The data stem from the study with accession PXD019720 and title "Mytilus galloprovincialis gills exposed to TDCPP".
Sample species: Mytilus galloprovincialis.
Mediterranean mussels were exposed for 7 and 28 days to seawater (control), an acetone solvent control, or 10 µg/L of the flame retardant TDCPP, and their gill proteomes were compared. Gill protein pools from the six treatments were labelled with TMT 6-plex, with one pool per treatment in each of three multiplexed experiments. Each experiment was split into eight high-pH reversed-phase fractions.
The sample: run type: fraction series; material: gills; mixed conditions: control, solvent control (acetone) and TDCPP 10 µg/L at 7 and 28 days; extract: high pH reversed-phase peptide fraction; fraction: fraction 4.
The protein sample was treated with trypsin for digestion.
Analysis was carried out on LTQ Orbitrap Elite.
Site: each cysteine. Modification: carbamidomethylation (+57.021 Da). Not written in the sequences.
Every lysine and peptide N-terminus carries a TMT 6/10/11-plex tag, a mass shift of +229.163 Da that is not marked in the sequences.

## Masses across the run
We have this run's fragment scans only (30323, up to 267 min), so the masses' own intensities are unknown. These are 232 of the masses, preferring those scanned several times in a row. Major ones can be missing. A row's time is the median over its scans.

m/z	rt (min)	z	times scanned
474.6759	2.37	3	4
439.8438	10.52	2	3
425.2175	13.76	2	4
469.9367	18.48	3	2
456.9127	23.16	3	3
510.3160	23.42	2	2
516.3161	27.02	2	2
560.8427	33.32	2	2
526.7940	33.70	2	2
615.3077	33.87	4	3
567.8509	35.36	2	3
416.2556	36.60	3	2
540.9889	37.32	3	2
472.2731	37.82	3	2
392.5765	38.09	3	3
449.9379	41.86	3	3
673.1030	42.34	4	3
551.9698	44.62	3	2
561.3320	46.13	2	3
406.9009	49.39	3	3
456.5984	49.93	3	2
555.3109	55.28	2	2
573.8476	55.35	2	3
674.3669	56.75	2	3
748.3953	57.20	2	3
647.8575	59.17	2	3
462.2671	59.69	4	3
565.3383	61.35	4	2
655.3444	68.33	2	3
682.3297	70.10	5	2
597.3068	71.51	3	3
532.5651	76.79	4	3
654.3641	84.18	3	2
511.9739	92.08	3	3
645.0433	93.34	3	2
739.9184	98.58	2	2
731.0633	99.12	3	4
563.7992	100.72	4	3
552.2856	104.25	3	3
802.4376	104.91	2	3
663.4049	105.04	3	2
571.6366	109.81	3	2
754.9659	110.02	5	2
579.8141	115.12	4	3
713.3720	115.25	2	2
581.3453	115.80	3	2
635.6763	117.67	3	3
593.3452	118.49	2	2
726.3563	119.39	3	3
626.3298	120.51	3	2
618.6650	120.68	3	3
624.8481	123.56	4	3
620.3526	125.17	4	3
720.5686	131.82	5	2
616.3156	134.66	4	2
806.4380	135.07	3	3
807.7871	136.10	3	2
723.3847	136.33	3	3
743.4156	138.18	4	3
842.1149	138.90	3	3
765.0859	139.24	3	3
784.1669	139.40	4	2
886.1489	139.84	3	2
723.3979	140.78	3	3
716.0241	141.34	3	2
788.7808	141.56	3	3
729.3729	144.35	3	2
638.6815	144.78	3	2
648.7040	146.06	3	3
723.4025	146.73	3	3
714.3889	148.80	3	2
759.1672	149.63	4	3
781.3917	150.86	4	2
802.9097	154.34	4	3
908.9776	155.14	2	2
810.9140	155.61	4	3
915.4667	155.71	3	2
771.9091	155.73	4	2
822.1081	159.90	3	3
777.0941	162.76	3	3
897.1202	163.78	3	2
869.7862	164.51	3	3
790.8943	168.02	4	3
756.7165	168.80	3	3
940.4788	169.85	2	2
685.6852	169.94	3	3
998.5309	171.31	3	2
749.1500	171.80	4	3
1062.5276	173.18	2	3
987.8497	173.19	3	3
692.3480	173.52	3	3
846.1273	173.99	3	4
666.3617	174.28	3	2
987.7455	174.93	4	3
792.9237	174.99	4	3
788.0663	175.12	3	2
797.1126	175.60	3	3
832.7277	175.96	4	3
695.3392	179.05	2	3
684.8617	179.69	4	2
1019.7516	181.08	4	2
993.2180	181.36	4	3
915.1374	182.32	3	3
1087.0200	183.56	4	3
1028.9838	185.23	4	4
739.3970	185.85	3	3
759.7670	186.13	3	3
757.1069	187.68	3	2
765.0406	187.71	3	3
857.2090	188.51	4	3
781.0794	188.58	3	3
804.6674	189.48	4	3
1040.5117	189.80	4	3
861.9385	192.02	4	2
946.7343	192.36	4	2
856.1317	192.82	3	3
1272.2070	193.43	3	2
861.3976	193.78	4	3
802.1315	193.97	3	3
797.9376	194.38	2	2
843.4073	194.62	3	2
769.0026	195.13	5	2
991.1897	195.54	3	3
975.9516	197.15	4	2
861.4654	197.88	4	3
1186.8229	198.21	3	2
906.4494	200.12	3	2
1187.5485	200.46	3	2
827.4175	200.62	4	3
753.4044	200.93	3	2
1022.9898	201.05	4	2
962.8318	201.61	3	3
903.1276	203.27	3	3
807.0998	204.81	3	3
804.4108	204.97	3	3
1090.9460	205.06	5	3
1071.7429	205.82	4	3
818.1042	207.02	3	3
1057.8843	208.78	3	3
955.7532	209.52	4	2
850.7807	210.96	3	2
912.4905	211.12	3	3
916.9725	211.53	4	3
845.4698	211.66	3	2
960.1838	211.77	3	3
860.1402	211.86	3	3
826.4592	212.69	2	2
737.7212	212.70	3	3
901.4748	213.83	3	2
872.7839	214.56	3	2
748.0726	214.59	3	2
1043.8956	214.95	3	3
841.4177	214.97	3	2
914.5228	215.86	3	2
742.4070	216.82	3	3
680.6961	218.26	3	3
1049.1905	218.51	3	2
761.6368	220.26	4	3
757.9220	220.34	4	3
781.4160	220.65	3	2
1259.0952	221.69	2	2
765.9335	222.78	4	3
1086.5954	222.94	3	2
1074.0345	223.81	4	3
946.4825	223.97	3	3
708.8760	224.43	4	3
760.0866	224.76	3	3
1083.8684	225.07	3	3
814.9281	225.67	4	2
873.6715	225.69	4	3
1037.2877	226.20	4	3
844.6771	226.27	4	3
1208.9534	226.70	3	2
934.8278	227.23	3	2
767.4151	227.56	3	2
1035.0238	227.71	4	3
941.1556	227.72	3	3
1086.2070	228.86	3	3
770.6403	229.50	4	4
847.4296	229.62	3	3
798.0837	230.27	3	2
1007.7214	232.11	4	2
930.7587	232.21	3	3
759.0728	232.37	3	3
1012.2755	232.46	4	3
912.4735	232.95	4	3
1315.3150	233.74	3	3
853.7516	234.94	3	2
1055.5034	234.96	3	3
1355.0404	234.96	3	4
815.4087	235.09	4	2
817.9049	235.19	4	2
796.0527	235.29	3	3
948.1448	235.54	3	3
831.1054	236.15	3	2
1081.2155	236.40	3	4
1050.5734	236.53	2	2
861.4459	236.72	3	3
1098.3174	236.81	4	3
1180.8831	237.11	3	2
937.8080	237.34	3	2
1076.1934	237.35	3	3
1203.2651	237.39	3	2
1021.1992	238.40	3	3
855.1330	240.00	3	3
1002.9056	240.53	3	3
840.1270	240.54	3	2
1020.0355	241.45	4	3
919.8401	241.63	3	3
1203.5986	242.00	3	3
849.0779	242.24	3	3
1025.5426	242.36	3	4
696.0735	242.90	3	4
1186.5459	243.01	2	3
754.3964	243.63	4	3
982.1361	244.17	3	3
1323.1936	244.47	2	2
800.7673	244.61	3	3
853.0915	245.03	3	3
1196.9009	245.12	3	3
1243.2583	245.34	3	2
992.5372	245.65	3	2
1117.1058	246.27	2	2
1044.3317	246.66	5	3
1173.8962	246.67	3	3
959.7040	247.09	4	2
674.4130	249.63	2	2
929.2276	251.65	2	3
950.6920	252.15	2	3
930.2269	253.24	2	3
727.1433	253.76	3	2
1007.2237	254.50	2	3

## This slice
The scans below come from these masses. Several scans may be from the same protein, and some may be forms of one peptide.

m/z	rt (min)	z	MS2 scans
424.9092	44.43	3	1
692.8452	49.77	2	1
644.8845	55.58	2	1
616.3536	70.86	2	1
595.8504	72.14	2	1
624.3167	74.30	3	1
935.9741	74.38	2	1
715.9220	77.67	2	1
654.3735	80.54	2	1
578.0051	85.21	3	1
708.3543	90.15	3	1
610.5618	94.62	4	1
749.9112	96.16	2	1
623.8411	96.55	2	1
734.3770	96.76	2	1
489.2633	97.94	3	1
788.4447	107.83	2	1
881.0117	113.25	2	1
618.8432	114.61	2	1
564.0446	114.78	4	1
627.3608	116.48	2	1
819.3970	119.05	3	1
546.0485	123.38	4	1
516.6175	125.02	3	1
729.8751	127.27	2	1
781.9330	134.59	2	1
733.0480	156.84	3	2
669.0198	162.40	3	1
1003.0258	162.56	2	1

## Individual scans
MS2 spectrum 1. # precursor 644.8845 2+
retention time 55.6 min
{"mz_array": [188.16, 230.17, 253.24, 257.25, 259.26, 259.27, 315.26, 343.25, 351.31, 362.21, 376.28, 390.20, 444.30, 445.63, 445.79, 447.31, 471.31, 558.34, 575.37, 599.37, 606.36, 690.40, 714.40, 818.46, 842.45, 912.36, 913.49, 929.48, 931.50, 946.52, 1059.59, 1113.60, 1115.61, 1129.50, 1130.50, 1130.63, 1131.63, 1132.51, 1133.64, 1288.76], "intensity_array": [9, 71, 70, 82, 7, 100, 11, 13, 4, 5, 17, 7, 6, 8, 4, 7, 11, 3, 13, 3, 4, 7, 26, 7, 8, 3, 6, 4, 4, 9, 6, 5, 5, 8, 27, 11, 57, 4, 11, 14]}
Fragment assignments: 376.28 is y1 +K | 447.31 is y2 +A | 575.37 is y3 +Q | 690.40 is y4 +D | 818.46 is y5 +Q | 946.52 is y6 +Q | 343.25 is b1 +L | 471.31 is b2 +Q | 599.37 is b3 +Q | 714.40 is b4 +D | 842.45 is b5 +Q | 913.49 is b6 +A | 558.34 is y3-NH3 | 929.48 is y6-NH3 | 315.26 is a1 | 1288.76 is p | 230.17 is intact tag
Peptide candidates:
  LQQDQAK, confident, 99%
From: Tyrosine-protein kinase (MGAL_10B049255, A0A8B6GCL8)

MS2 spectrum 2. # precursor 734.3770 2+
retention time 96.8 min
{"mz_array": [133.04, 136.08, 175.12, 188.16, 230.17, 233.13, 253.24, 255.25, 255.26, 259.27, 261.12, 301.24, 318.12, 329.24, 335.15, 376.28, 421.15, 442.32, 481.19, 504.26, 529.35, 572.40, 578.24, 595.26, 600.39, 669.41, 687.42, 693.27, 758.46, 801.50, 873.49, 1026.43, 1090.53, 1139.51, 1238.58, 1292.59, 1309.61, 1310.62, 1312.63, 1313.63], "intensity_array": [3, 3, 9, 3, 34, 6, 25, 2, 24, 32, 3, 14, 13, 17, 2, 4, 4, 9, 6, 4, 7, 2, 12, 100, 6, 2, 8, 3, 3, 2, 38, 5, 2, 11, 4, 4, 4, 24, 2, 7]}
Fragment assignments: 175.12 is y1 +R | 335.15 is y2 +C | 595.26 is y4 +PY | 1026.43 is y9 | 1139.51 is y10 +L | 329.24 is b1 +V | 442.32 is b2 +L | 529.35 is b3 +S | 600.39 is b4 +A | 687.42 is b5 +S | 758.46 is b6 +A | 873.49 is b7 +D | 318.12 is y2-NH3 | 481.19 is y3-NH3 | 578.24 is y4-NH3 | 693.27 is y5-NH3 | 669.41 is b5-H2O | 301.24 is a1 | 572.40 is a4 | 233.13 is internal-PY-CO | 261.12 is internal-PY | 421.15 is internal-PYC | 133.04 is Imm-C(cam) | 136.08 is Imm-Y | 230.17 is intact tag
Peptide candidates:
  VLSASADPYCR, confident, 99%
From: Ciliary microtubule inner protein 2C (MGAL_10B076447, A0A8B6CXZ8)

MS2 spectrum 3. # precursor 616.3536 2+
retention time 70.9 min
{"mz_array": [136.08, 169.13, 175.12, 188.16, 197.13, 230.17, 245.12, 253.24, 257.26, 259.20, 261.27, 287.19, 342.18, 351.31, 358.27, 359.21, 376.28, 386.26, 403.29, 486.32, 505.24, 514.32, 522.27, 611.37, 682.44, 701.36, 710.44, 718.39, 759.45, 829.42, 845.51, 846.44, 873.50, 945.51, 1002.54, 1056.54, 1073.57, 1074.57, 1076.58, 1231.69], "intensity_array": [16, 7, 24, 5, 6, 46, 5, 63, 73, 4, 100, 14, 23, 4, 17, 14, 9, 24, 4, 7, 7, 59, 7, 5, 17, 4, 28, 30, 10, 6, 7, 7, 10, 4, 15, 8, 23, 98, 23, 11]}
Fragment assignments: 175.12 is y1 +R | 359.21 is y3 +PS | 522.27 is y4 +Y | 718.39 is y6 +PV | 846.44 is y7 +Q | 945.51 is y8 +V | 287.19 is b1 +G | 386.26 is b2 +V | 514.32 is b3 +Q | 611.37 is b4 +P | 710.44 is b5 +V | 873.50 is b6 +Y | 245.12 is y2-NH3 | 342.18 is y3-NH3 | 505.24 is y4-NH3 | 701.36 is y6-NH3 | 829.42 is y7-NH3 | 259.20 is a1 | 358.27 is a2 | 486.32 is a3 | 682.44 is a5 | 845.51 is a6 | 1231.69 is p | 136.08 is Imm-Y | 230.17 is intact tag
Peptide candidates:
  GVQPVYPSR, confident, 99%
From: Uncharacterized protein (MGAL_10B087800, A0A8B6HRU8)

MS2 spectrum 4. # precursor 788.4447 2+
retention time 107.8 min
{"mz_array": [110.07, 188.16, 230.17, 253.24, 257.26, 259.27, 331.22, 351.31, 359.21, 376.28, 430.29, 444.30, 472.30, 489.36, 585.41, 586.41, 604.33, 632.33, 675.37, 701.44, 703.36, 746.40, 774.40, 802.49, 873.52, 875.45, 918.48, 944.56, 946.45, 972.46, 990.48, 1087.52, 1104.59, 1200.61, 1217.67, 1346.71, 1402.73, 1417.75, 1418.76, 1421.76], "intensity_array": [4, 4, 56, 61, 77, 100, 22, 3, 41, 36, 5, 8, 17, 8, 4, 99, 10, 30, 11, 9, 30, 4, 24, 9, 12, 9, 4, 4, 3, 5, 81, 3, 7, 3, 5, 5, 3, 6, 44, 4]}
Fragment assignments: 376.28 is y1 +K | 489.36 is y2 +I | 586.41 is y3 +P | 701.44 is y4 +D | 802.49 is y5 +T | 873.52 is y6 +A | 944.56 is y7 +A | 1104.59 is y8 +C | 1217.67 is y9 +L | 359.21 is b1 +E | 472.30 is b2 +L | 632.33 is b3 +C | 703.36 is b4 +A | 774.40 is b5 +A | 875.45 is b6 +T | 990.48 is b7 +D | 1200.61 is b9 +PI | 972.46 is b7-H2O | 331.22 is a1 | 444.30 is a2 | 604.33 is a3 | 675.37 is a4 | 746.40 is a5 | 230.17 is intact tag
Peptide candidates:
  ELCAATDPIK, confident, 99%
From: NADP-dependent oxidoreductase domain-containing protein (MGAL_10B014845, A0A8B6GIM7)

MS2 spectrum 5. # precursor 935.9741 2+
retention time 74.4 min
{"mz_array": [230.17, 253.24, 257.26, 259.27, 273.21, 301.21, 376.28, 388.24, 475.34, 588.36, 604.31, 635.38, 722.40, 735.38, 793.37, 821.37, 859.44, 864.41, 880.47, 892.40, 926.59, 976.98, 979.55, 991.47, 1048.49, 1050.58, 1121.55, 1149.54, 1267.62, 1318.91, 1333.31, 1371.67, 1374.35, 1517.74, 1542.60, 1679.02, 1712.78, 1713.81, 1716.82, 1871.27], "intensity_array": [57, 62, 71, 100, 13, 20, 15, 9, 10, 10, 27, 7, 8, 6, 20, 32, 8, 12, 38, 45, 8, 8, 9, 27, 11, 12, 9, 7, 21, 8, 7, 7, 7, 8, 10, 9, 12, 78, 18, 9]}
Fragment assignments: 376.28 is y1 +K | 475.34 is y2 +V | 635.38 is y3 +C | 722.40 is y4 +S | 880.47 is y6 +GT | 979.55 is y7 +V | 1050.58 is y8 +A | 1267.62 is y10 +GC | 301.21 is b1 +A | 388.24 is b2 +S | 604.31 is b4 +TD | 821.37 is b6 +GC | 892.40 is b7 +A | 991.47 is b8 +V | 1048.49 is b9 +G | 1149.54 is b10 +T | 273.21 is a1 | 793.37 is a6 | 864.41 is a7 | 1121.55 is a10 | 230.17 is intact tag
Peptide candidates:
  ASTDGCAVGTSCVK, confident, 99%
From: Uncharacterized protein (MGAL_10B087800, A0A8B6HRU8)

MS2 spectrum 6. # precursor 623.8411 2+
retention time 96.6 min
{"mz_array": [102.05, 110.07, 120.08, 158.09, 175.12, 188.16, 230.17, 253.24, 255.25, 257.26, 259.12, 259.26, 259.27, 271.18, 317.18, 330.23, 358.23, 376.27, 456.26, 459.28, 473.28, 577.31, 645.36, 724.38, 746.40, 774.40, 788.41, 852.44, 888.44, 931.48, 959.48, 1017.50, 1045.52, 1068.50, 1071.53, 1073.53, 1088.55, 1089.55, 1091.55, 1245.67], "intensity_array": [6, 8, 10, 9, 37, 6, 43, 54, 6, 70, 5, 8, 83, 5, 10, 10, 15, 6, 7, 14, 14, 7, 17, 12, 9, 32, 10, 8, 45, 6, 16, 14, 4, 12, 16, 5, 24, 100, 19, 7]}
Fragment assignments: 175.12 is y1 +R | 473.28 is y4 +NAL | 788.41 is y6 +WE | 358.23 is b1 +Q | 459.28 is b2 +T | 645.36 is b3 +W | 774.40 is b4 +E | 888.44 is b5 +N | 959.48 is b6 +A | 158.09 is y1-NH3 | 271.18 is y2-NH3 | 456.26 is y4-NH3 | 330.23 is a1 | 746.40 is a4 | 931.48 is a6 | 102.05 is Imm-E | 230.17 is intact tag
Peptide candidates:
  QTWENALR, confident, 99%
From: Uncharacterized protein (MGAL_10B087800, A0A8B6HRU8)

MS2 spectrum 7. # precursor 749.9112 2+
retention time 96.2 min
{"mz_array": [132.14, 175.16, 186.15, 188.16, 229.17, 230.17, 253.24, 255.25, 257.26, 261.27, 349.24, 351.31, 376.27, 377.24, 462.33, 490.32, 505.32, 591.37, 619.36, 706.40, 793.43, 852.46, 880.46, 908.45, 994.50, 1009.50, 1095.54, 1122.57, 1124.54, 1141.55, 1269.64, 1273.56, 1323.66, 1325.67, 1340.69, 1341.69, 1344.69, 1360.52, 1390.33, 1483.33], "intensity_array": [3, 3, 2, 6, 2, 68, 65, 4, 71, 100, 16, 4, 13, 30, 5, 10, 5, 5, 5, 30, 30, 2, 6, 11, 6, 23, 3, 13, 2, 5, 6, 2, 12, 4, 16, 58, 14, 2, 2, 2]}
Fragment assignments: 376.27 is y1 +K | 505.32 is y2 +E | 619.36 is y3 +N | 908.45 is y6 +DSS | 1009.50 is y7 +T | 1122.57 is y8 +I | 377.24 is b1 +F | 490.32 is b2 +I | 591.37 is b3 +T | 706.40 is b4 +D | 793.43 is b5 +S | 880.46 is b6 +S | 994.50 is b7 +N | 349.24 is a1 | 462.33 is a2 | 230.17 is intact tag
Peptide candidates:
  FITDSSNEK, confident, 99%
From: Uncharacterized protein (MGAL_10B087800, A0A8B6HRU8)

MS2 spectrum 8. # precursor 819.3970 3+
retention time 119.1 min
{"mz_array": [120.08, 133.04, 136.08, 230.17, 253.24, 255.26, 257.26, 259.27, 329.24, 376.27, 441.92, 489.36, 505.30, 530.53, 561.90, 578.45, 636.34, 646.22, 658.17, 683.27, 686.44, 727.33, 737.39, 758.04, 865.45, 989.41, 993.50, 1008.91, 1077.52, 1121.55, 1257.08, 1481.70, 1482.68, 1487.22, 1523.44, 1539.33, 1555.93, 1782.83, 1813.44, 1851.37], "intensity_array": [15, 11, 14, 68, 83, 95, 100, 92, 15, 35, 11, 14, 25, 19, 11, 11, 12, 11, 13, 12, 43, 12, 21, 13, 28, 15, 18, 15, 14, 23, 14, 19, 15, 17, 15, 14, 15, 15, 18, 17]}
Fragment assignments: 376.27 is y1 +K | 686.44 is y4 +PNV | 505.30 is b2 +FQ | 636.34 is b3 +M | 737.39 is b4 +T | 865.45 is b5 +Q | 993.50 is b6 +Q | 1121.55 is b7 +Q | 120.08 is Imm-F | 133.04 is Imm-C(cam) | 230.17 is intact tag
Peptide candidates:
  FQMTQQQVCDDCPNVK, confident, 99%
From: DnaJ homolog subfamily B member 11 (MGAL_10B002755, A0A8B6DP55)

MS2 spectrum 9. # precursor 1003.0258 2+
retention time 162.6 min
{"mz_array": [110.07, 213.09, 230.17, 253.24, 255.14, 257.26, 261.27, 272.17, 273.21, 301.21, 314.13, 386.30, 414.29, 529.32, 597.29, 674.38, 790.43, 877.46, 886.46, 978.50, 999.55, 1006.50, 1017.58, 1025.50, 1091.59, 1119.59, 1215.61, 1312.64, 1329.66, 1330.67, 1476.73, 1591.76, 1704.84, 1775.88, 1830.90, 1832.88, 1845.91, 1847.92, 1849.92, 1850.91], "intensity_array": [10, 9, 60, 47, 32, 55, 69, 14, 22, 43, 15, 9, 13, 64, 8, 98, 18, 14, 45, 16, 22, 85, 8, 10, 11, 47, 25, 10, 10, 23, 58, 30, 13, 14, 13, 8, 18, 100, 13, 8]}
Fragment assignments: 272.17 is y2 +PR | 674.38 is y6 | 886.46 is y8 +PD | 999.55 is y9 +I | 1215.61 is y11 +SE | 1329.66 is y12 +N | 1476.73 is y13 +F | 1591.76 is y14 +D | 1704.84 is y15 +L | 301.21 is b1 +A | 414.29 is b2 +L | 529.32 is b3 +D | 790.43 is b5 +FN | 877.46 is b6 +S | 1006.50 is b7 +E | 1119.59 is b8 +I | 255.14 is y2-NH3 | 1312.64 is y12-NH3 | 273.21 is a1 | 386.30 is a2 | 978.50 is a7 | 1091.59 is a8 | 213.09 is internal-PD | 314.13 is internal-PDT | 230.17 is intact tag
Peptide candidates:
  ALDFNSEIPDTLTSPR, confident, 99%
From: Uncharacterized protein (MGAL_10B087800, A0A8B6HRU8)

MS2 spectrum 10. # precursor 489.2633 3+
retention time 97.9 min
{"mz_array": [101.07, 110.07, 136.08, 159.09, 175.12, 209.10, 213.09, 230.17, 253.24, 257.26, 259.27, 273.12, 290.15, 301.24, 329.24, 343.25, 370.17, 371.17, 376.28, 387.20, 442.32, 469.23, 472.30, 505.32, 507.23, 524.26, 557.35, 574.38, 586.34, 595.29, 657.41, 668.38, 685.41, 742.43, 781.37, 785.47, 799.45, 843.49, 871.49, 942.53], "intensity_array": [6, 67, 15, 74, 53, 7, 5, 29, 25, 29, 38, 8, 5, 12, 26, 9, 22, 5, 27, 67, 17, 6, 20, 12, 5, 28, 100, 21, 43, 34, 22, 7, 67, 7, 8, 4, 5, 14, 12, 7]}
Fragment assignments: 175.12 is y1 +R | 290.15 is y2 +D | 387.20 is y3 +P | 524.26 is y4 +H | 595.29 is y5 +A | 781.37 is y6 +W | 329.24 is b1 +V | 442.32 is b2 +L | 557.35 is b3 +D | 685.41 is b4 +Q | 871.49 is b5 +W | 942.53 is b6 +A | 273.12 is y2-NH3 | 370.17 is y3-NH3 | 507.23 is y4-NH3 | 668.38 is b4-NH3 | 301.24 is a1 | 657.41 is a4 | 843.49 is a5 | 209.10 is internal-AH | 213.09 is internal-PD | 101.07 is Imm-Q | 110.07 is Imm-H | 159.09 is Imm-W | 230.17 is intact tag
Peptide candidates:
  VLDQWAHPDR, confident, 99%
From: NADP-dependent oxidoreductase domain-containing protein (MGAL_10B014845, A0A8B6GIM7)

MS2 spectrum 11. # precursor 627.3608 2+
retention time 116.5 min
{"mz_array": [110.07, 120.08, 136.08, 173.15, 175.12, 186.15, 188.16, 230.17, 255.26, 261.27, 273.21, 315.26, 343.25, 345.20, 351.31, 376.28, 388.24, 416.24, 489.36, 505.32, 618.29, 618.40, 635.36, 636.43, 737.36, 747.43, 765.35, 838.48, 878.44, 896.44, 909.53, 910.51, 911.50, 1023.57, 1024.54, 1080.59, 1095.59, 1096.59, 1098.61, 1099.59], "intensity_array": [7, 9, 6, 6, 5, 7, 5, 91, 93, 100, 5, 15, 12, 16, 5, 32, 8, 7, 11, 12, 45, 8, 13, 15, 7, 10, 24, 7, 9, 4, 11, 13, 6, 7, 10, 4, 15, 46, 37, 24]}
Fragment assignments: 376.28 is y1 +K | 489.36 is y2 +L | 636.43 is y3 +F | 838.48 is y5 +SD | 909.53 is y6 +A | 345.20 is b1 +D | 416.24 is b2 +A | 618.29 is b4 +SD | 878.44 is b6 +FL | 388.24 is a2 | 120.08 is Imm-F | 230.17 is intact tag
Peptide candidates:
  DASDFLK, confident, 98%
From: Cilia- and flagella-associated protein 99 (MGAL_10B049792, A0A8B6FQK5)

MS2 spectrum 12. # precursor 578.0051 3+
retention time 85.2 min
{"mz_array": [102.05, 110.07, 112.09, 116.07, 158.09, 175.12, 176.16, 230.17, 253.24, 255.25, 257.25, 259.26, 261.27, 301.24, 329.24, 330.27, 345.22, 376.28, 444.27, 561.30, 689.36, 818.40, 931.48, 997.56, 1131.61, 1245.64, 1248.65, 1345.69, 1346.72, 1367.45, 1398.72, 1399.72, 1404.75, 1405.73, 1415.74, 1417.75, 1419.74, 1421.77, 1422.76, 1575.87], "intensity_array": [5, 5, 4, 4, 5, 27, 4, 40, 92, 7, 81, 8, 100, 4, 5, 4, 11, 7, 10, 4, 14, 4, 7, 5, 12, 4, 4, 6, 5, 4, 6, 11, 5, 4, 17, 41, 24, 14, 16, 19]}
Fragment assignments: 175.12 is y1 +R | 345.22 is y3 +AV | 561.30 is y5 +SE | 689.36 is y6 +Q | 818.40 is y7 +E | 931.48 is y8 +L | 329.24 is b1 +V | 444.27 is b2 +D | 158.09 is y1-NH3 | 301.24 is a1 | 102.05 is Imm-E | 112.09 is Imm-R-NH3 | 230.17 is intact tag
Peptide candidates:
  VDKLEQSEAVR, fairly confident, 90%
From: Clathrin heavy chain (MGAL_10B026917, A0A8B6GYC9)

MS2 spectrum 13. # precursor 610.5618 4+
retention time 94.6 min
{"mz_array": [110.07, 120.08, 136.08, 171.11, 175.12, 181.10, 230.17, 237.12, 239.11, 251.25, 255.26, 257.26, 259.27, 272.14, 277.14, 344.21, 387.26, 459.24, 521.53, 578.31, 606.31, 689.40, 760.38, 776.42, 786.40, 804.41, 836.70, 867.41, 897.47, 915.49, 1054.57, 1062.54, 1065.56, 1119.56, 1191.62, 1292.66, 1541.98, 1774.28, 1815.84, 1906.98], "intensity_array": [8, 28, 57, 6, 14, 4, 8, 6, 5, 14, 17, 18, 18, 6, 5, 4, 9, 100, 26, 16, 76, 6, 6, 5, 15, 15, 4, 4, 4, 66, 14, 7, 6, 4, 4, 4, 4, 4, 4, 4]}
Fragment assignments: 175.12 is y1 +R | 689.40 is y6 | 915.49 is y8 +PE | 344.21 is b2 +GG | 459.24 is b3 +D | 606.31 is b4 +F | 804.41 is b6 +PT | 272.14 is y2-NH3 | 897.47 is y8-H2O | 1054.57 is y9-NH3 | 1191.62 is y10-NH3 | 1292.66 is y11-NH3 | 786.40 is b6-H2O | 867.41 is b13-NH3++ | 578.31 is a4 | 776.42 is a6 | 239.11 is internal-TH | 110.07 is Imm-H | 120.08 is Imm-F | 136.08 is Imm-Y | 230.17 is intact tag
Peptide candidates:
  GGDFPTYYTHRPETVISNR, fairly confident, 90%
From: Ciliary microtubule inner protein 2C (MGAL_10B076447, A0A8B6CXZ8)

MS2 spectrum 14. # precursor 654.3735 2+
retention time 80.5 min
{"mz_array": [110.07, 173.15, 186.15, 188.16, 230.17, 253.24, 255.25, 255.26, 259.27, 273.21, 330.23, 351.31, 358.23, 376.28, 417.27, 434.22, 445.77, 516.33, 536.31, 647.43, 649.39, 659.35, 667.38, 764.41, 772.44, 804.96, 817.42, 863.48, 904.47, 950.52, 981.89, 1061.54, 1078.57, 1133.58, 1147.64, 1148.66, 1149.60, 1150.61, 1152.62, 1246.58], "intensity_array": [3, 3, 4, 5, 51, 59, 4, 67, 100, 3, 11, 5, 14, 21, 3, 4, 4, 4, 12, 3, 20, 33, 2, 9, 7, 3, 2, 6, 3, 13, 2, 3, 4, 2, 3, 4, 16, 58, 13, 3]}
Fragment assignments: 376.28 is y1 +K | 536.31 is y2 +C | 649.39 is y3 +L | 764.41 is y4 +D | 863.48 is y5 +V | 950.52 is y6 +S | 358.23 is b1 +Q | 659.35 is b4 +SVD | 772.44 is b5 +L | 330.23 is a1 | 417.27 is a2 | 516.33 is a3 | 230.17 is intact tag
Peptide candidates:
  QSVDLCK, confident, 99%
From: Clathrin heavy chain (MGAL_10B026917, A0A8B6GYC9)

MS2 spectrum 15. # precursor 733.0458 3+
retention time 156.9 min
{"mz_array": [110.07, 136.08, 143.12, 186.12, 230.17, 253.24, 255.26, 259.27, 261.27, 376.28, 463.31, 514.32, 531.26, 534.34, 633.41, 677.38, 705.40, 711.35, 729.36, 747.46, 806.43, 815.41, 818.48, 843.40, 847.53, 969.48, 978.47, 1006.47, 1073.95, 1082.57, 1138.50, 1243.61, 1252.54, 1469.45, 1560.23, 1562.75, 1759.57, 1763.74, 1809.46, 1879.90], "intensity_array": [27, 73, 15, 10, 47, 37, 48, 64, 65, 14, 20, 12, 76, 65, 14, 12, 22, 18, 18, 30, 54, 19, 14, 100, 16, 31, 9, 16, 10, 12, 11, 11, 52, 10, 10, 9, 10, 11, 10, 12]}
Fragment assignments: 376.28 is y1 +K | 463.31 is y2 +S | 534.34 is y3 +A | 633.41 is y4 +V | 747.46 is y5 +N | 531.26 is b3 +ADD | 729.36 is b5 +PT | 843.40 is b6 +N | 1006.47 is b7 +Y | 1252.54 is b9 +MD | 1879.90 is y15-NH3 | 711.35 is b5-H2O | 815.41 is a6 | 978.47 is a7 | 136.08 is Imm-Y | 230.17 is intact tag
Peptide candidates:
  ADDPTNYMDVVNVASK, confident, 99%
From: Clathrin heavy chain (MGAL_10B026917, A0A8B6GYC9)

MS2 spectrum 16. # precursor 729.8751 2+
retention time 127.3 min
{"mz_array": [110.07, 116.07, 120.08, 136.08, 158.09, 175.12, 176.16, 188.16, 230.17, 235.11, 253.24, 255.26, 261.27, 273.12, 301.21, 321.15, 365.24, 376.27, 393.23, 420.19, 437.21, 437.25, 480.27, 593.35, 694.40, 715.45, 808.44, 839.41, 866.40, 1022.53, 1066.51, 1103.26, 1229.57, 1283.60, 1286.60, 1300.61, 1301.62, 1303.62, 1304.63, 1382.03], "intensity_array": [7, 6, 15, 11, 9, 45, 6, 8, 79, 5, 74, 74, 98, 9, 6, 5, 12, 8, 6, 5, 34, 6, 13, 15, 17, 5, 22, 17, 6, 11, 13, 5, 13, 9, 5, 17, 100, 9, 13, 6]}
Fragment assignments: 175.12 is y1 +R | 437.21 is y3 +FD | 866.40 is y7 | 1066.51 is y9 +SL | 393.23 is b1 +Y | 480.27 is b2 +S | 593.35 is b3 +L | 694.40 is b4 +T | 808.44 is b5 +N | 1022.53 is b7 +VD | 158.09 is y1-NH3 | 273.12 is y2-NH3 | 420.19 is y3-NH3 | 365.24 is a1 | 120.08 is Imm-F | 136.08 is Imm-Y | 230.17 is intact tag
Peptide candidates:
  YSLTNVDFDR, confident, 99%
From: Ciliary microtubule inner protein 2C (MGAL_10B076447, A0A8B6CXZ8)

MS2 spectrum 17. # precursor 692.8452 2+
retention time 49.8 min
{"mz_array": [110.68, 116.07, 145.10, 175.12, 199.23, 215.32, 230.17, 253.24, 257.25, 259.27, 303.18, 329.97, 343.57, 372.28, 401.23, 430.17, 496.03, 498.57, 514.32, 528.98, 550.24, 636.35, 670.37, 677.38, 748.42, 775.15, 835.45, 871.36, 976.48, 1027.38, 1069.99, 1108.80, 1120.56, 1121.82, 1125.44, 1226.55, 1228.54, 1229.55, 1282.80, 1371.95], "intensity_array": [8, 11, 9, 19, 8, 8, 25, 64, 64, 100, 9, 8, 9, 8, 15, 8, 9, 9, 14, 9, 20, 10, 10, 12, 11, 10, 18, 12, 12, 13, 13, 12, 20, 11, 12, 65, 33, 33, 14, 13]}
Fragment assignments: 175.12 is y1 +R | 303.18 is y2 +Q | 550.24 is y4 +SC | 871.36 is y7 +YAS | 401.23 is b2 +GN | 514.32 is b3 +I | 677.38 is b4 +Y | 748.42 is b5 +A | 835.45 is b6 +S | 230.17 is intact tag
Peptide candidates:
  GNIYASSCQR, confident, 99%
From: Uncharacterized protein (MGAL_10B087800, A0A8B6HRU8)

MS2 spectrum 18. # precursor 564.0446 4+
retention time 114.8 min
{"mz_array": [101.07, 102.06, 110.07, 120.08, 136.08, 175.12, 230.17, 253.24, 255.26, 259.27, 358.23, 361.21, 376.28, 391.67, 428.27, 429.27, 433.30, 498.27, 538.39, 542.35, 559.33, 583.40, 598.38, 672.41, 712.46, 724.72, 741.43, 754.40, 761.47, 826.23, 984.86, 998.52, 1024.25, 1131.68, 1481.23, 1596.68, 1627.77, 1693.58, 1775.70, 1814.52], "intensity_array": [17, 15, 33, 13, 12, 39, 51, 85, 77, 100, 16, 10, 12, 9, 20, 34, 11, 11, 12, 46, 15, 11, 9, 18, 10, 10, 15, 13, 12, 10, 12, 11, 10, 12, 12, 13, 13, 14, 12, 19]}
Fragment assignments: 175.12 is y1 +R | 428.27 is y3 +PR | 754.40 is y6 +PND | 998.52 is y8 +PF | 358.23 is b1 +Q | 429.27 is b2 +A | 542.35 is b3 +L | 712.46 is b5 +LG | 101.07 is Imm-Q | 120.08 is Imm-F | 230.17 is intact tag
Peptide candidates:
  QALLGGGDAQDPFPNDPRR, fairly confident, 90%
From: Rho GDP-dissociation inhibitor 3 (MGAL_10B057277, A0A8B6CIZ4)

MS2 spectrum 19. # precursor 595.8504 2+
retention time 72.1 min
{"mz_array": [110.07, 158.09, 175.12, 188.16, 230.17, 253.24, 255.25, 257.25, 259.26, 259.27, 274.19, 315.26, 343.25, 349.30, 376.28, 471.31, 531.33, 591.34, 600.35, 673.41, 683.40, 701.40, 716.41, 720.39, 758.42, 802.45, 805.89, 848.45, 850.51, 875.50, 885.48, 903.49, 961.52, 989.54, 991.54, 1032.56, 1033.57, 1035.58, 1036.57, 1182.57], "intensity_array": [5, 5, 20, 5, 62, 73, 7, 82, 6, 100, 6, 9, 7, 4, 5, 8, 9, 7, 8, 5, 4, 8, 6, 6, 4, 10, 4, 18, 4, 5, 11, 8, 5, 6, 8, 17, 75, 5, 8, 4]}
Fragment assignments: 175.12 is y1 +R | 591.34 is y5 | 720.39 is y6 +E | 848.45 is y7 +Q | 343.25 is b1 +I | 471.31 is b2 +Q | 600.35 is b3 +E | 701.40 is b4 +T | 802.45 is b5 +T | 903.49 is b6 +T | 158.09 is y1-NH3 | 683.40 is b4-H2O | 885.48 is b6-H2O | 315.26 is a1 | 673.41 is a4 | 875.50 is a6 | 230.17 is intact tag
Peptide candidates:
  IQETTTLR, confident, 99%
From: Afadin (MGAL_10B012100, A0A8B6D4S0)

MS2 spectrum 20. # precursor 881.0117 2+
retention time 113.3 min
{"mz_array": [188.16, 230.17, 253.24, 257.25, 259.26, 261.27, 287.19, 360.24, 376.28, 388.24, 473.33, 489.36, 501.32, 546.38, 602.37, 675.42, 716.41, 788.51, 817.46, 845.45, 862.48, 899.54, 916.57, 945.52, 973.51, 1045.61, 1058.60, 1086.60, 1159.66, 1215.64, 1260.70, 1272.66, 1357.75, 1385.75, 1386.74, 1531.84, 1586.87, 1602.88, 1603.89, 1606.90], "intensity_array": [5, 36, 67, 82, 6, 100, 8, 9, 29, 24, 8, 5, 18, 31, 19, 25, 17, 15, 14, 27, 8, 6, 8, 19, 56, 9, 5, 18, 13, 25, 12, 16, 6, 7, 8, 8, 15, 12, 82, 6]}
Fragment assignments: 376.28 is y1 +K | 489.36 is y2 +I | 546.38 is y3 +G | 675.42 is y4 +E | 788.51 is y5 +I | 916.57 is y6 +Q | 1045.61 is y7 +E | 1159.66 is y8 +N | 1260.70 is y9 +T | 287.19 is b1 +G | 388.24 is b2 +T | 501.32 is b3 +L | 602.37 is b4 +T | 716.41 is b5 +N | 845.45 is b6 +E | 973.51 is b7 +Q | 1086.60 is b8 +I | 1215.64 is b9 +E | 1272.66 is b10 +G | 1385.75 is b11 +I | 899.54 is y6-NH3 | 360.24 is a2 | 473.33 is a3 | 817.46 is a6 | 945.52 is a7 | 1058.60 is a8 | 1357.75 is a11 | 230.17 is intact tag
Peptide candidates:
  GTLTNEQIEGIK, confident, 99%
From: DnaJ homolog subfamily B member 11 (MGAL_10B002755, A0A8B6DP55)

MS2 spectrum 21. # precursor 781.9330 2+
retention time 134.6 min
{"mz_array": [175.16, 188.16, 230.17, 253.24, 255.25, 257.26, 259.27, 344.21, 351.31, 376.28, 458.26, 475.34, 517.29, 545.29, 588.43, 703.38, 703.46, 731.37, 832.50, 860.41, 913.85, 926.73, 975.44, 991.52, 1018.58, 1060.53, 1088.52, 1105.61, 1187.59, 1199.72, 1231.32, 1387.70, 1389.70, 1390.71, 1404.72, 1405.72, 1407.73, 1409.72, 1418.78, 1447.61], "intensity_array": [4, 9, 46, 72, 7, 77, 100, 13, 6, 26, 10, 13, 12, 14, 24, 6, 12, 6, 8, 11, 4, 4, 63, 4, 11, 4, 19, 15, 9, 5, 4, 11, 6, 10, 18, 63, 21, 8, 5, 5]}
Fragment assignments: 376.28 is y1 +K | 475.34 is y2 +V | 588.43 is y3 +L | 703.46 is y4 +D | 832.50 is y5 +E | 1018.58 is y6 +W | 1105.61 is y7 +S | 344.21 is b1 +N | 458.26 is b2 +N | 545.29 is b3 +S | 731.37 is b4 +W | 860.41 is b5 +E | 975.44 is b6 +D | 1088.52 is b7 +L | 1187.59 is b8 +V | 517.29 is a3 | 703.38 is a4 | 1060.53 is a7 | 230.17 is intact tag
Peptide candidates:
  NNSWEDLVK, confident, 99%
From: Clathrin heavy chain (MGAL_10B026917, A0A8B6GYC9)

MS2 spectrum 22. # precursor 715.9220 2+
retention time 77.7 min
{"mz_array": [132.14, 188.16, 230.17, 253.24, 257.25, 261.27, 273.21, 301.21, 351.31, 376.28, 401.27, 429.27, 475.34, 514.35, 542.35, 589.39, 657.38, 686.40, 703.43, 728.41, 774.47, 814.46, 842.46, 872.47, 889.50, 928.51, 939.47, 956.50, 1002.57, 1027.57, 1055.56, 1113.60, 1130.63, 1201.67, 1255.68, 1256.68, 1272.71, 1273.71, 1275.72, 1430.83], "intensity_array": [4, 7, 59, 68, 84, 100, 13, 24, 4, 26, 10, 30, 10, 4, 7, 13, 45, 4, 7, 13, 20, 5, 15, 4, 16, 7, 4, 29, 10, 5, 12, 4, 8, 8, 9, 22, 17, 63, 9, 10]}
Fragment assignments: 376.28 is y1 +K | 475.34 is y2 +V | 589.39 is y3 +N | 703.43 is y4 +N | 774.47 is y5 +A | 889.50 is y6 +D | 1002.57 is y7 +L | 1130.63 is y8 +Q | 301.21 is b1 +A | 429.27 is b2 +Q | 542.35 is b3 +L | 657.38 is b4 +D | 728.41 is b5 +A | 842.46 is b6 +N | 956.50 is b7 +N | 1055.56 is b8 +V | 686.40 is y4-NH3 | 872.47 is y6-NH3 | 1113.60 is y8-NH3 | 939.47 is b7-NH3 | 273.21 is a1 | 401.27 is a2 | 514.35 is a3 | 814.46 is a6 | 928.51 is a7 | 1027.57 is a8 | 1430.83 is p | 230.17 is intact tag
Peptide candidates:
  AQLDANNVK, confident, 99%
From: Clathrin heavy chain (MGAL_10B026917, A0A8B6GYC9)

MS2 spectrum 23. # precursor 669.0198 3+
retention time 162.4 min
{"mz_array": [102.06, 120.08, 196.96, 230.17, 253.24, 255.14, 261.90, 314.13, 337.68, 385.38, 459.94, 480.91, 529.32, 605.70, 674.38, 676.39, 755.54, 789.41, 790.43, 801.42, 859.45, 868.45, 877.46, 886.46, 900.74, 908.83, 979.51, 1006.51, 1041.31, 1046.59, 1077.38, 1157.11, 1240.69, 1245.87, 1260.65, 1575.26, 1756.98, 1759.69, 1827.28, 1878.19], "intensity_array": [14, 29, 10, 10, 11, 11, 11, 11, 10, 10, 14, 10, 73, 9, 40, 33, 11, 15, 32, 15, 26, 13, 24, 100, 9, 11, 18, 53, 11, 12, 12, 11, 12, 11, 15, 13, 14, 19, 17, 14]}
Same neutral mass as scan 9, at another charge and at about the same time. Recurring here: scan 9's b3, b5, b6, b7, y6 and y8.
Fragment assignments: 674.38 is y6 | 789.41 is y7 +D | 886.46 is y8 +P | 529.32 is b3 +ALD | 676.39 is b4 +F | 790.43 is b5 +N | 877.46 is b6 +S | 1006.51 is b7 +E | 255.14 is y2-NH3 | 868.45 is y8-H2O | 859.45 is b6-H2O | 314.13 is internal-PDT | 102.06 is Imm-E | 120.08 is Imm-F | 230.17 is intact tag
Peptide candidates:
  ALDFNSEIPDTLTSPR, confident, 99%
From: Uncharacterized protein (MGAL_10B087800, A0A8B6HRU8)

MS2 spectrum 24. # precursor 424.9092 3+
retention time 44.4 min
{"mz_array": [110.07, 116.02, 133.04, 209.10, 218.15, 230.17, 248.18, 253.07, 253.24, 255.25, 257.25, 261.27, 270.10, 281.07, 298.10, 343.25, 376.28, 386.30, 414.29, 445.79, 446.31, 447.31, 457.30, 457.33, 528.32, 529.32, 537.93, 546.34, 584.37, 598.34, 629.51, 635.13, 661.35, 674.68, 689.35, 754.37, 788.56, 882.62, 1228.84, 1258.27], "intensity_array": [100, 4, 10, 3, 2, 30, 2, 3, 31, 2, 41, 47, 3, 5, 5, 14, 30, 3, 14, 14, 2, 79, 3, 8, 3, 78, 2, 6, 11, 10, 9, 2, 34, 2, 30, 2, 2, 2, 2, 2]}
Fragment assignments: 376.28 is y1 +K | 447.31 is y2 +A | 584.37 is y3 +H | 343.25 is b1 +L | 414.29 is b2 +A | 529.32 is b3 +D | 689.35 is b4 +C | 386.30 is a2 | 661.35 is a4 | 209.10 is internal-HA | 270.10 is internal-CH-CO | 298.10 is internal-CH | 110.07 is Imm-H | 133.04 is Imm-C(cam) | 230.17 is intact tag
Peptide candidates:
  LADCHAK, confident, 99%
From: Uncharacterized protein (MGAL_10B087800, A0A8B6HRU8)

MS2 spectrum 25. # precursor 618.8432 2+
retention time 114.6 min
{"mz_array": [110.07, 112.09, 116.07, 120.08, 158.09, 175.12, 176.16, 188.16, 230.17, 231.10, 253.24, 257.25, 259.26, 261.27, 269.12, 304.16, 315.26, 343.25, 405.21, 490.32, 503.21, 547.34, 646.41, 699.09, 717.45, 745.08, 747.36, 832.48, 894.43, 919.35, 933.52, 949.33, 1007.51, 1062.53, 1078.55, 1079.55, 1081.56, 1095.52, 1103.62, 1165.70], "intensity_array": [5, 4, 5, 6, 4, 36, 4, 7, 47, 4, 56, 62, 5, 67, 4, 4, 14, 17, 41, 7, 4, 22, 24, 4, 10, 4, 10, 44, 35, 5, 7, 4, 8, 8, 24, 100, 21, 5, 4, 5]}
Fragment assignments: 175.12 is y1 +R | 304.16 is y2 +E | 405.21 is y3 +T | 747.36 is y7 | 894.43 is y8 +F | 343.25 is b1 +L | 490.32 is b2 +F | 547.34 is b3 +G | 646.41 is b4 +V | 717.45 is b5 +A | 832.48 is b6 +D | 933.52 is b7 +T | 158.09 is y1-NH3 | 503.21 is y4-NH3 | 315.26 is a1 | 112.09 is Imm-R-NH3 | 120.08 is Imm-F | 230.17 is intact tag
Peptide candidates:
  LFGVADTER, confident, 99%
From: Uncharacterized protein (MGAL_10B087800, A0A8B6HRU8)

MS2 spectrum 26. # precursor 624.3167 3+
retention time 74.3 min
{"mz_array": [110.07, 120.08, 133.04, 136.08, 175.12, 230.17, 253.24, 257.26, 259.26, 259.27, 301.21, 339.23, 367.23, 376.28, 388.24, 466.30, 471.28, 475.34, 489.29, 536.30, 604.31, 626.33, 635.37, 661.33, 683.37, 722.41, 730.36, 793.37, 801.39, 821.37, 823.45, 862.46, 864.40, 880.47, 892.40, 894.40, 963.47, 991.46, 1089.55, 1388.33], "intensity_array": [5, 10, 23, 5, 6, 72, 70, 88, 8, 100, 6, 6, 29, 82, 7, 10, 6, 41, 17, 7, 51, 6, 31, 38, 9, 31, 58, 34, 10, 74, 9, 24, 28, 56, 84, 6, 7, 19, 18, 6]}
The same neutral mass as scan 5, in a different charge state and at about the same time. Shared peaks include scan 5's b6, b7, b8, y1, y2, y3, y4 and y6.
Fragment assignments: 376.28 is y1 +K | 475.34 is y2 +V | 635.37 is y3 +C | 722.41 is y4 +S | 823.45 is y5 +T | 880.47 is y6 +G | 301.21 is b1 +A | 388.24 is b2 +S | 489.29 is b3 +T | 604.31 is b4 +D | 661.33 is b5 +G | 821.37 is b6 +C | 892.40 is b7 +A | 991.46 is b8 +V | 862.46 is y6-H2O | 471.28 is b3-H2O | 793.37 is a6 | 864.40 is a7 | 133.04 is Imm-C(cam) | 230.17 is intact tag
Peptide candidates:
  ASTDGCAVGTSCVK, confident, 99%
From: Uncharacterized protein (MGAL_10B087800, A0A8B6HRU8)

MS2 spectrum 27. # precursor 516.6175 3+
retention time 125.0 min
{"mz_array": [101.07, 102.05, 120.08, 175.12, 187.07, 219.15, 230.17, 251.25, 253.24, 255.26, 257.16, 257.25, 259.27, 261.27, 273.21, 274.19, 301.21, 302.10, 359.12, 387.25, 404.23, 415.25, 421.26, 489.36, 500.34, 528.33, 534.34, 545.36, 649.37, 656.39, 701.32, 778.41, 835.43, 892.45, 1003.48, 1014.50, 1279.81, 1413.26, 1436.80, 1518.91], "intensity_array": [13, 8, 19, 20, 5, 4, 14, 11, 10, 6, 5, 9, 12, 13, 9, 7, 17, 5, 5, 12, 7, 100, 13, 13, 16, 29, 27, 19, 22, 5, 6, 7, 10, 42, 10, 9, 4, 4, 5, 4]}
Fragment assignments: 175.12 is y1 +R | 274.19 is y2 +V | 421.26 is y3 +F | 534.34 is y4 +L | 649.37 is y5 +D | 778.41 is y6 +E | 835.43 is y7 +G | 892.45 is y8 +G | 301.21 is b1 +A | 415.25 is b2 +N | 528.33 is b3 +L | 656.39 is b4 +Q | 1014.50 is b8 | 257.16 is y2-NH3 | 404.23 is y3-NH3 | 1003.48 is y9-NH3 | 273.21 is a1 | 387.25 is a2 | 500.34 is a3 | 187.07 is internal-GE | 302.10 is internal-GED | 359.12 is internal-GGED | 101.07 is Imm-Q | 102.05 is Imm-E | 120.08 is Imm-F | 230.17 is intact tag
Peptide candidates:
  ANLQGGEDLFVR, confident, 99%
From: Clathrin heavy chain (MGAL_10B026917, A0A8B6GYC9)

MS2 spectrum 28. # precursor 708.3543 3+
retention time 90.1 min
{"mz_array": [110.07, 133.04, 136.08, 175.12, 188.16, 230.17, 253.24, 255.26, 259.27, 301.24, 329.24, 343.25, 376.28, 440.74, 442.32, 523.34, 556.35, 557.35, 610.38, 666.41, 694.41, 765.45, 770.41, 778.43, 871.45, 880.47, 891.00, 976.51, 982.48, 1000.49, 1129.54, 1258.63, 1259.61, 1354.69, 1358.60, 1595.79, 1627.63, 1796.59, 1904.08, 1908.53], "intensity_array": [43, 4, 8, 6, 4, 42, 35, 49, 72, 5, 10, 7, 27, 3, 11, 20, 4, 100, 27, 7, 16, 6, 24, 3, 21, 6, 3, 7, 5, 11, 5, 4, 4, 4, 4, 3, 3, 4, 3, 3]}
Fragment assignments: 376.28 is y1 +K | 523.34 is y2 +F | 610.38 is y3 +S | 770.41 is y4 +C | 871.45 is y5 +T | 1000.49 is y6 +E | 1129.54 is y7 +E | 1358.60 is y9 +DN | 329.24 is b1 +V | 442.32 is b2 +I | 557.35 is b3 +D | 694.41 is b4 +H | 765.45 is b5 +A | 880.47 is b6 +D | 440.74 is b6++ | 982.48 is y6-H2O | 976.51 is b7-H2O | 301.24 is a1 | 666.41 is a4 | 110.07 is Imm-H | 133.04 is Imm-C(cam) | 230.17 is intact tag
Peptide candidates:
  VIDHADNEETCSFK, confident, 99%
From: Uncharacterized protein (MGAL_10B087800, A0A8B6HRU8)

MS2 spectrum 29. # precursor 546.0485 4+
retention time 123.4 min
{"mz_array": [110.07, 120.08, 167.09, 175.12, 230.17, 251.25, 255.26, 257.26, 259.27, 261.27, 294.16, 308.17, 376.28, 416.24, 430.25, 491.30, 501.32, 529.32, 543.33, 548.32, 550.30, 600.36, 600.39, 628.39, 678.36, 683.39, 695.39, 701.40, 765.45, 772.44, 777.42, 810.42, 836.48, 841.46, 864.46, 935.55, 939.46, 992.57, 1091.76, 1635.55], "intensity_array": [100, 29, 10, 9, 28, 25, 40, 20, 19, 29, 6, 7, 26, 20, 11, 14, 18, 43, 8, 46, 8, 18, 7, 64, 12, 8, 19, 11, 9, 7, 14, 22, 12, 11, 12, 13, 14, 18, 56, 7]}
Fragment assignments: 376.28 is y1 +K | 491.30 is y2 +D | 548.32 is y3 +G | 695.39 is y4 +F | 810.42 is y5 +D | 939.46 is y6 +E | 416.24 is b2 +EG | 529.32 is b3 +I | 628.39 is b4 +V | 765.45 is b5 +H | 836.48 is b6 +A | 935.55 is b7 +V | 992.57 is b8 +G | 501.32 is a3 | 600.39 is a4 | 294.16 is internal-VGH | 308.17 is internal-VHA | 110.07 is Imm-H | 120.08 is Imm-F | 230.17 is intact tag
Peptide candidates:
  EGIVHAVGHLEDFGDK, confident, 99%
From: Uncharacterized protein (MGAL_10B053530, A0A8B6F1E0)

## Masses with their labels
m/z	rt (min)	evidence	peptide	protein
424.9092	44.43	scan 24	LADCHAK	Uncharacterized protein (A0A8B6HRU8)
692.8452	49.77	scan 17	GNIYASSCQR	Uncharacterized protein (A0A8B6HRU8)
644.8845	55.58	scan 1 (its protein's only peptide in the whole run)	LQQDQAK	Tyrosine-protein kinase (A0A8B6GCL8) (rests on one peptide)
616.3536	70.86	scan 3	GVQPVYPSR	Uncharacterized protein (A0A8B6HRU8)
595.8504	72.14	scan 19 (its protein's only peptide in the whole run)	IQETTTLR	Afadin (A0A8B6D4S0) (rests on one peptide)
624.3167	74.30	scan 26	ASTDGCAVGTSCVK	Uncharacterized protein (A0A8B6HRU8)
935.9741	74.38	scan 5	ASTDGCAVGTSCVK	Uncharacterized protein (A0A8B6HRU8)
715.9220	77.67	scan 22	AQLDANNVK	Clathrin heavy chain (A0A8B6GYC9)
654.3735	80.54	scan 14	QSVDLCK	Clathrin heavy chain (A0A8B6GYC9)
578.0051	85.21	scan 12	VDKLEQSEAVR	Clathrin heavy chain (A0A8B6GYC9)
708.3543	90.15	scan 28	VIDHADNEETCSFK	Uncharacterized protein (A0A8B6HRU8)
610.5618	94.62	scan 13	GGDFPTYYTHRPETVISNR	Ciliary microtubule inner protein 2C (A0A8B6CXZ8)
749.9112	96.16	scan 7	FITDSSNEK	Uncharacterized protein (A0A8B6HRU8)
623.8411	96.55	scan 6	QTWENALR	Uncharacterized protein (A0A8B6HRU8)
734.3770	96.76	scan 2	VLSASADPYCR	Ciliary microtubule inner protein 2C (A0A8B6CXZ8)
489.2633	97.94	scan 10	VLDQWAHPDR	NADP-dependent oxidoreductase domain-containing protein (A0A8B6GIM7)
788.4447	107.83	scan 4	ELCAATDPIK	NADP-dependent oxidoreductase domain-containing protein (A0A8B6GIM7)
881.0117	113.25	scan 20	GTLTNEQIEGIK	DnaJ homolog subfamily B member 11 (A0A8B6DP55)
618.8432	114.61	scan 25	LFGVADTER	Uncharacterized protein (A0A8B6HRU8)
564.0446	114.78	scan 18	QALLGGGDAQDPFPNDPRR	Rho GDP-dissociation inhibitor 3 (A0A8B6CIZ4)
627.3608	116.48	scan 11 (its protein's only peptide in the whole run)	DASDFLK	Cilia- and flagella-associated protein 99 (A0A8B6FQK5) (rests on one peptide)
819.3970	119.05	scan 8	FQMTQQQVCDDCPNVK	DnaJ homolog subfamily B member 11 (A0A8B6DP55)
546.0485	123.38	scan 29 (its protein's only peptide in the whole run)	EGIVHAVGHLEDFGDK	Uncharacterized protein (A0A8B6F1E0) (rests on one peptide)
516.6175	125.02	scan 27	ANLQGGEDLFVR	Clathrin heavy chain (A0A8B6GYC9)
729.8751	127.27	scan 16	YSLTNVDFDR	Ciliary microtubule inner protein 2C (A0A8B6CXZ8)
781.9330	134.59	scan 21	NNSWEDLVK	Clathrin heavy chain (A0A8B6GYC9)
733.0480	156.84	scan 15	ADDPTNYMDVVNVASK	Clathrin heavy chain (A0A8B6GYC9)
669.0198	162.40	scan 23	ALDFNSEIPDTLTSPR	Uncharacterized protein (A0A8B6HRU8)
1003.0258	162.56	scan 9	ALDFNSEIPDTLTSPR	Uncharacterized protein (A0A8B6HRU8)

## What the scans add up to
- Scans 2, 13 and 16: 3 peptides of Ciliary microtubule inner protein 2C (MGAL_10B076447, A0A8B6CXZ8). These scans cover residues 55-84 and 97-106 of its 201 residues.
- Scans 3, 5, 6, 7, 9, 17, 23, 24, 25, 26 and 28: 9 peptides of Uncharacterized protein (MGAL_10B087800, A0A8B6HRU8). These scans cover residues 39-55, 298-306, 1235-1248, 1607-1616, 1665-1671, 2615-2630 and 2648-2670 of its 2948 residues.
- Scans 4 and 10: 2 peptides of NADP-dependent oxidoreductase domain-containing protein (MGAL_10B014845, A0A8B6GIM7). These scans cover residues 136-145 and 151-160 of its 162 residues.
- Scans 8 and 20: 2 peptides of DnaJ homolog subfamily B member 11 (MGAL_10B002755, A0A8B6DP55). These scans cover residues 186-201 and 330-341 of its 362 residues.
- Scans 12, 14, 15, 21, 22 and 27: 6 peptides of Clathrin heavy chain (MGAL_10B026917, A0A8B6GYC9). These scans cover residues 361-372, 1120-1128, 1137-1161, 1529-1535 and 1616-1626 of its 1681 residues.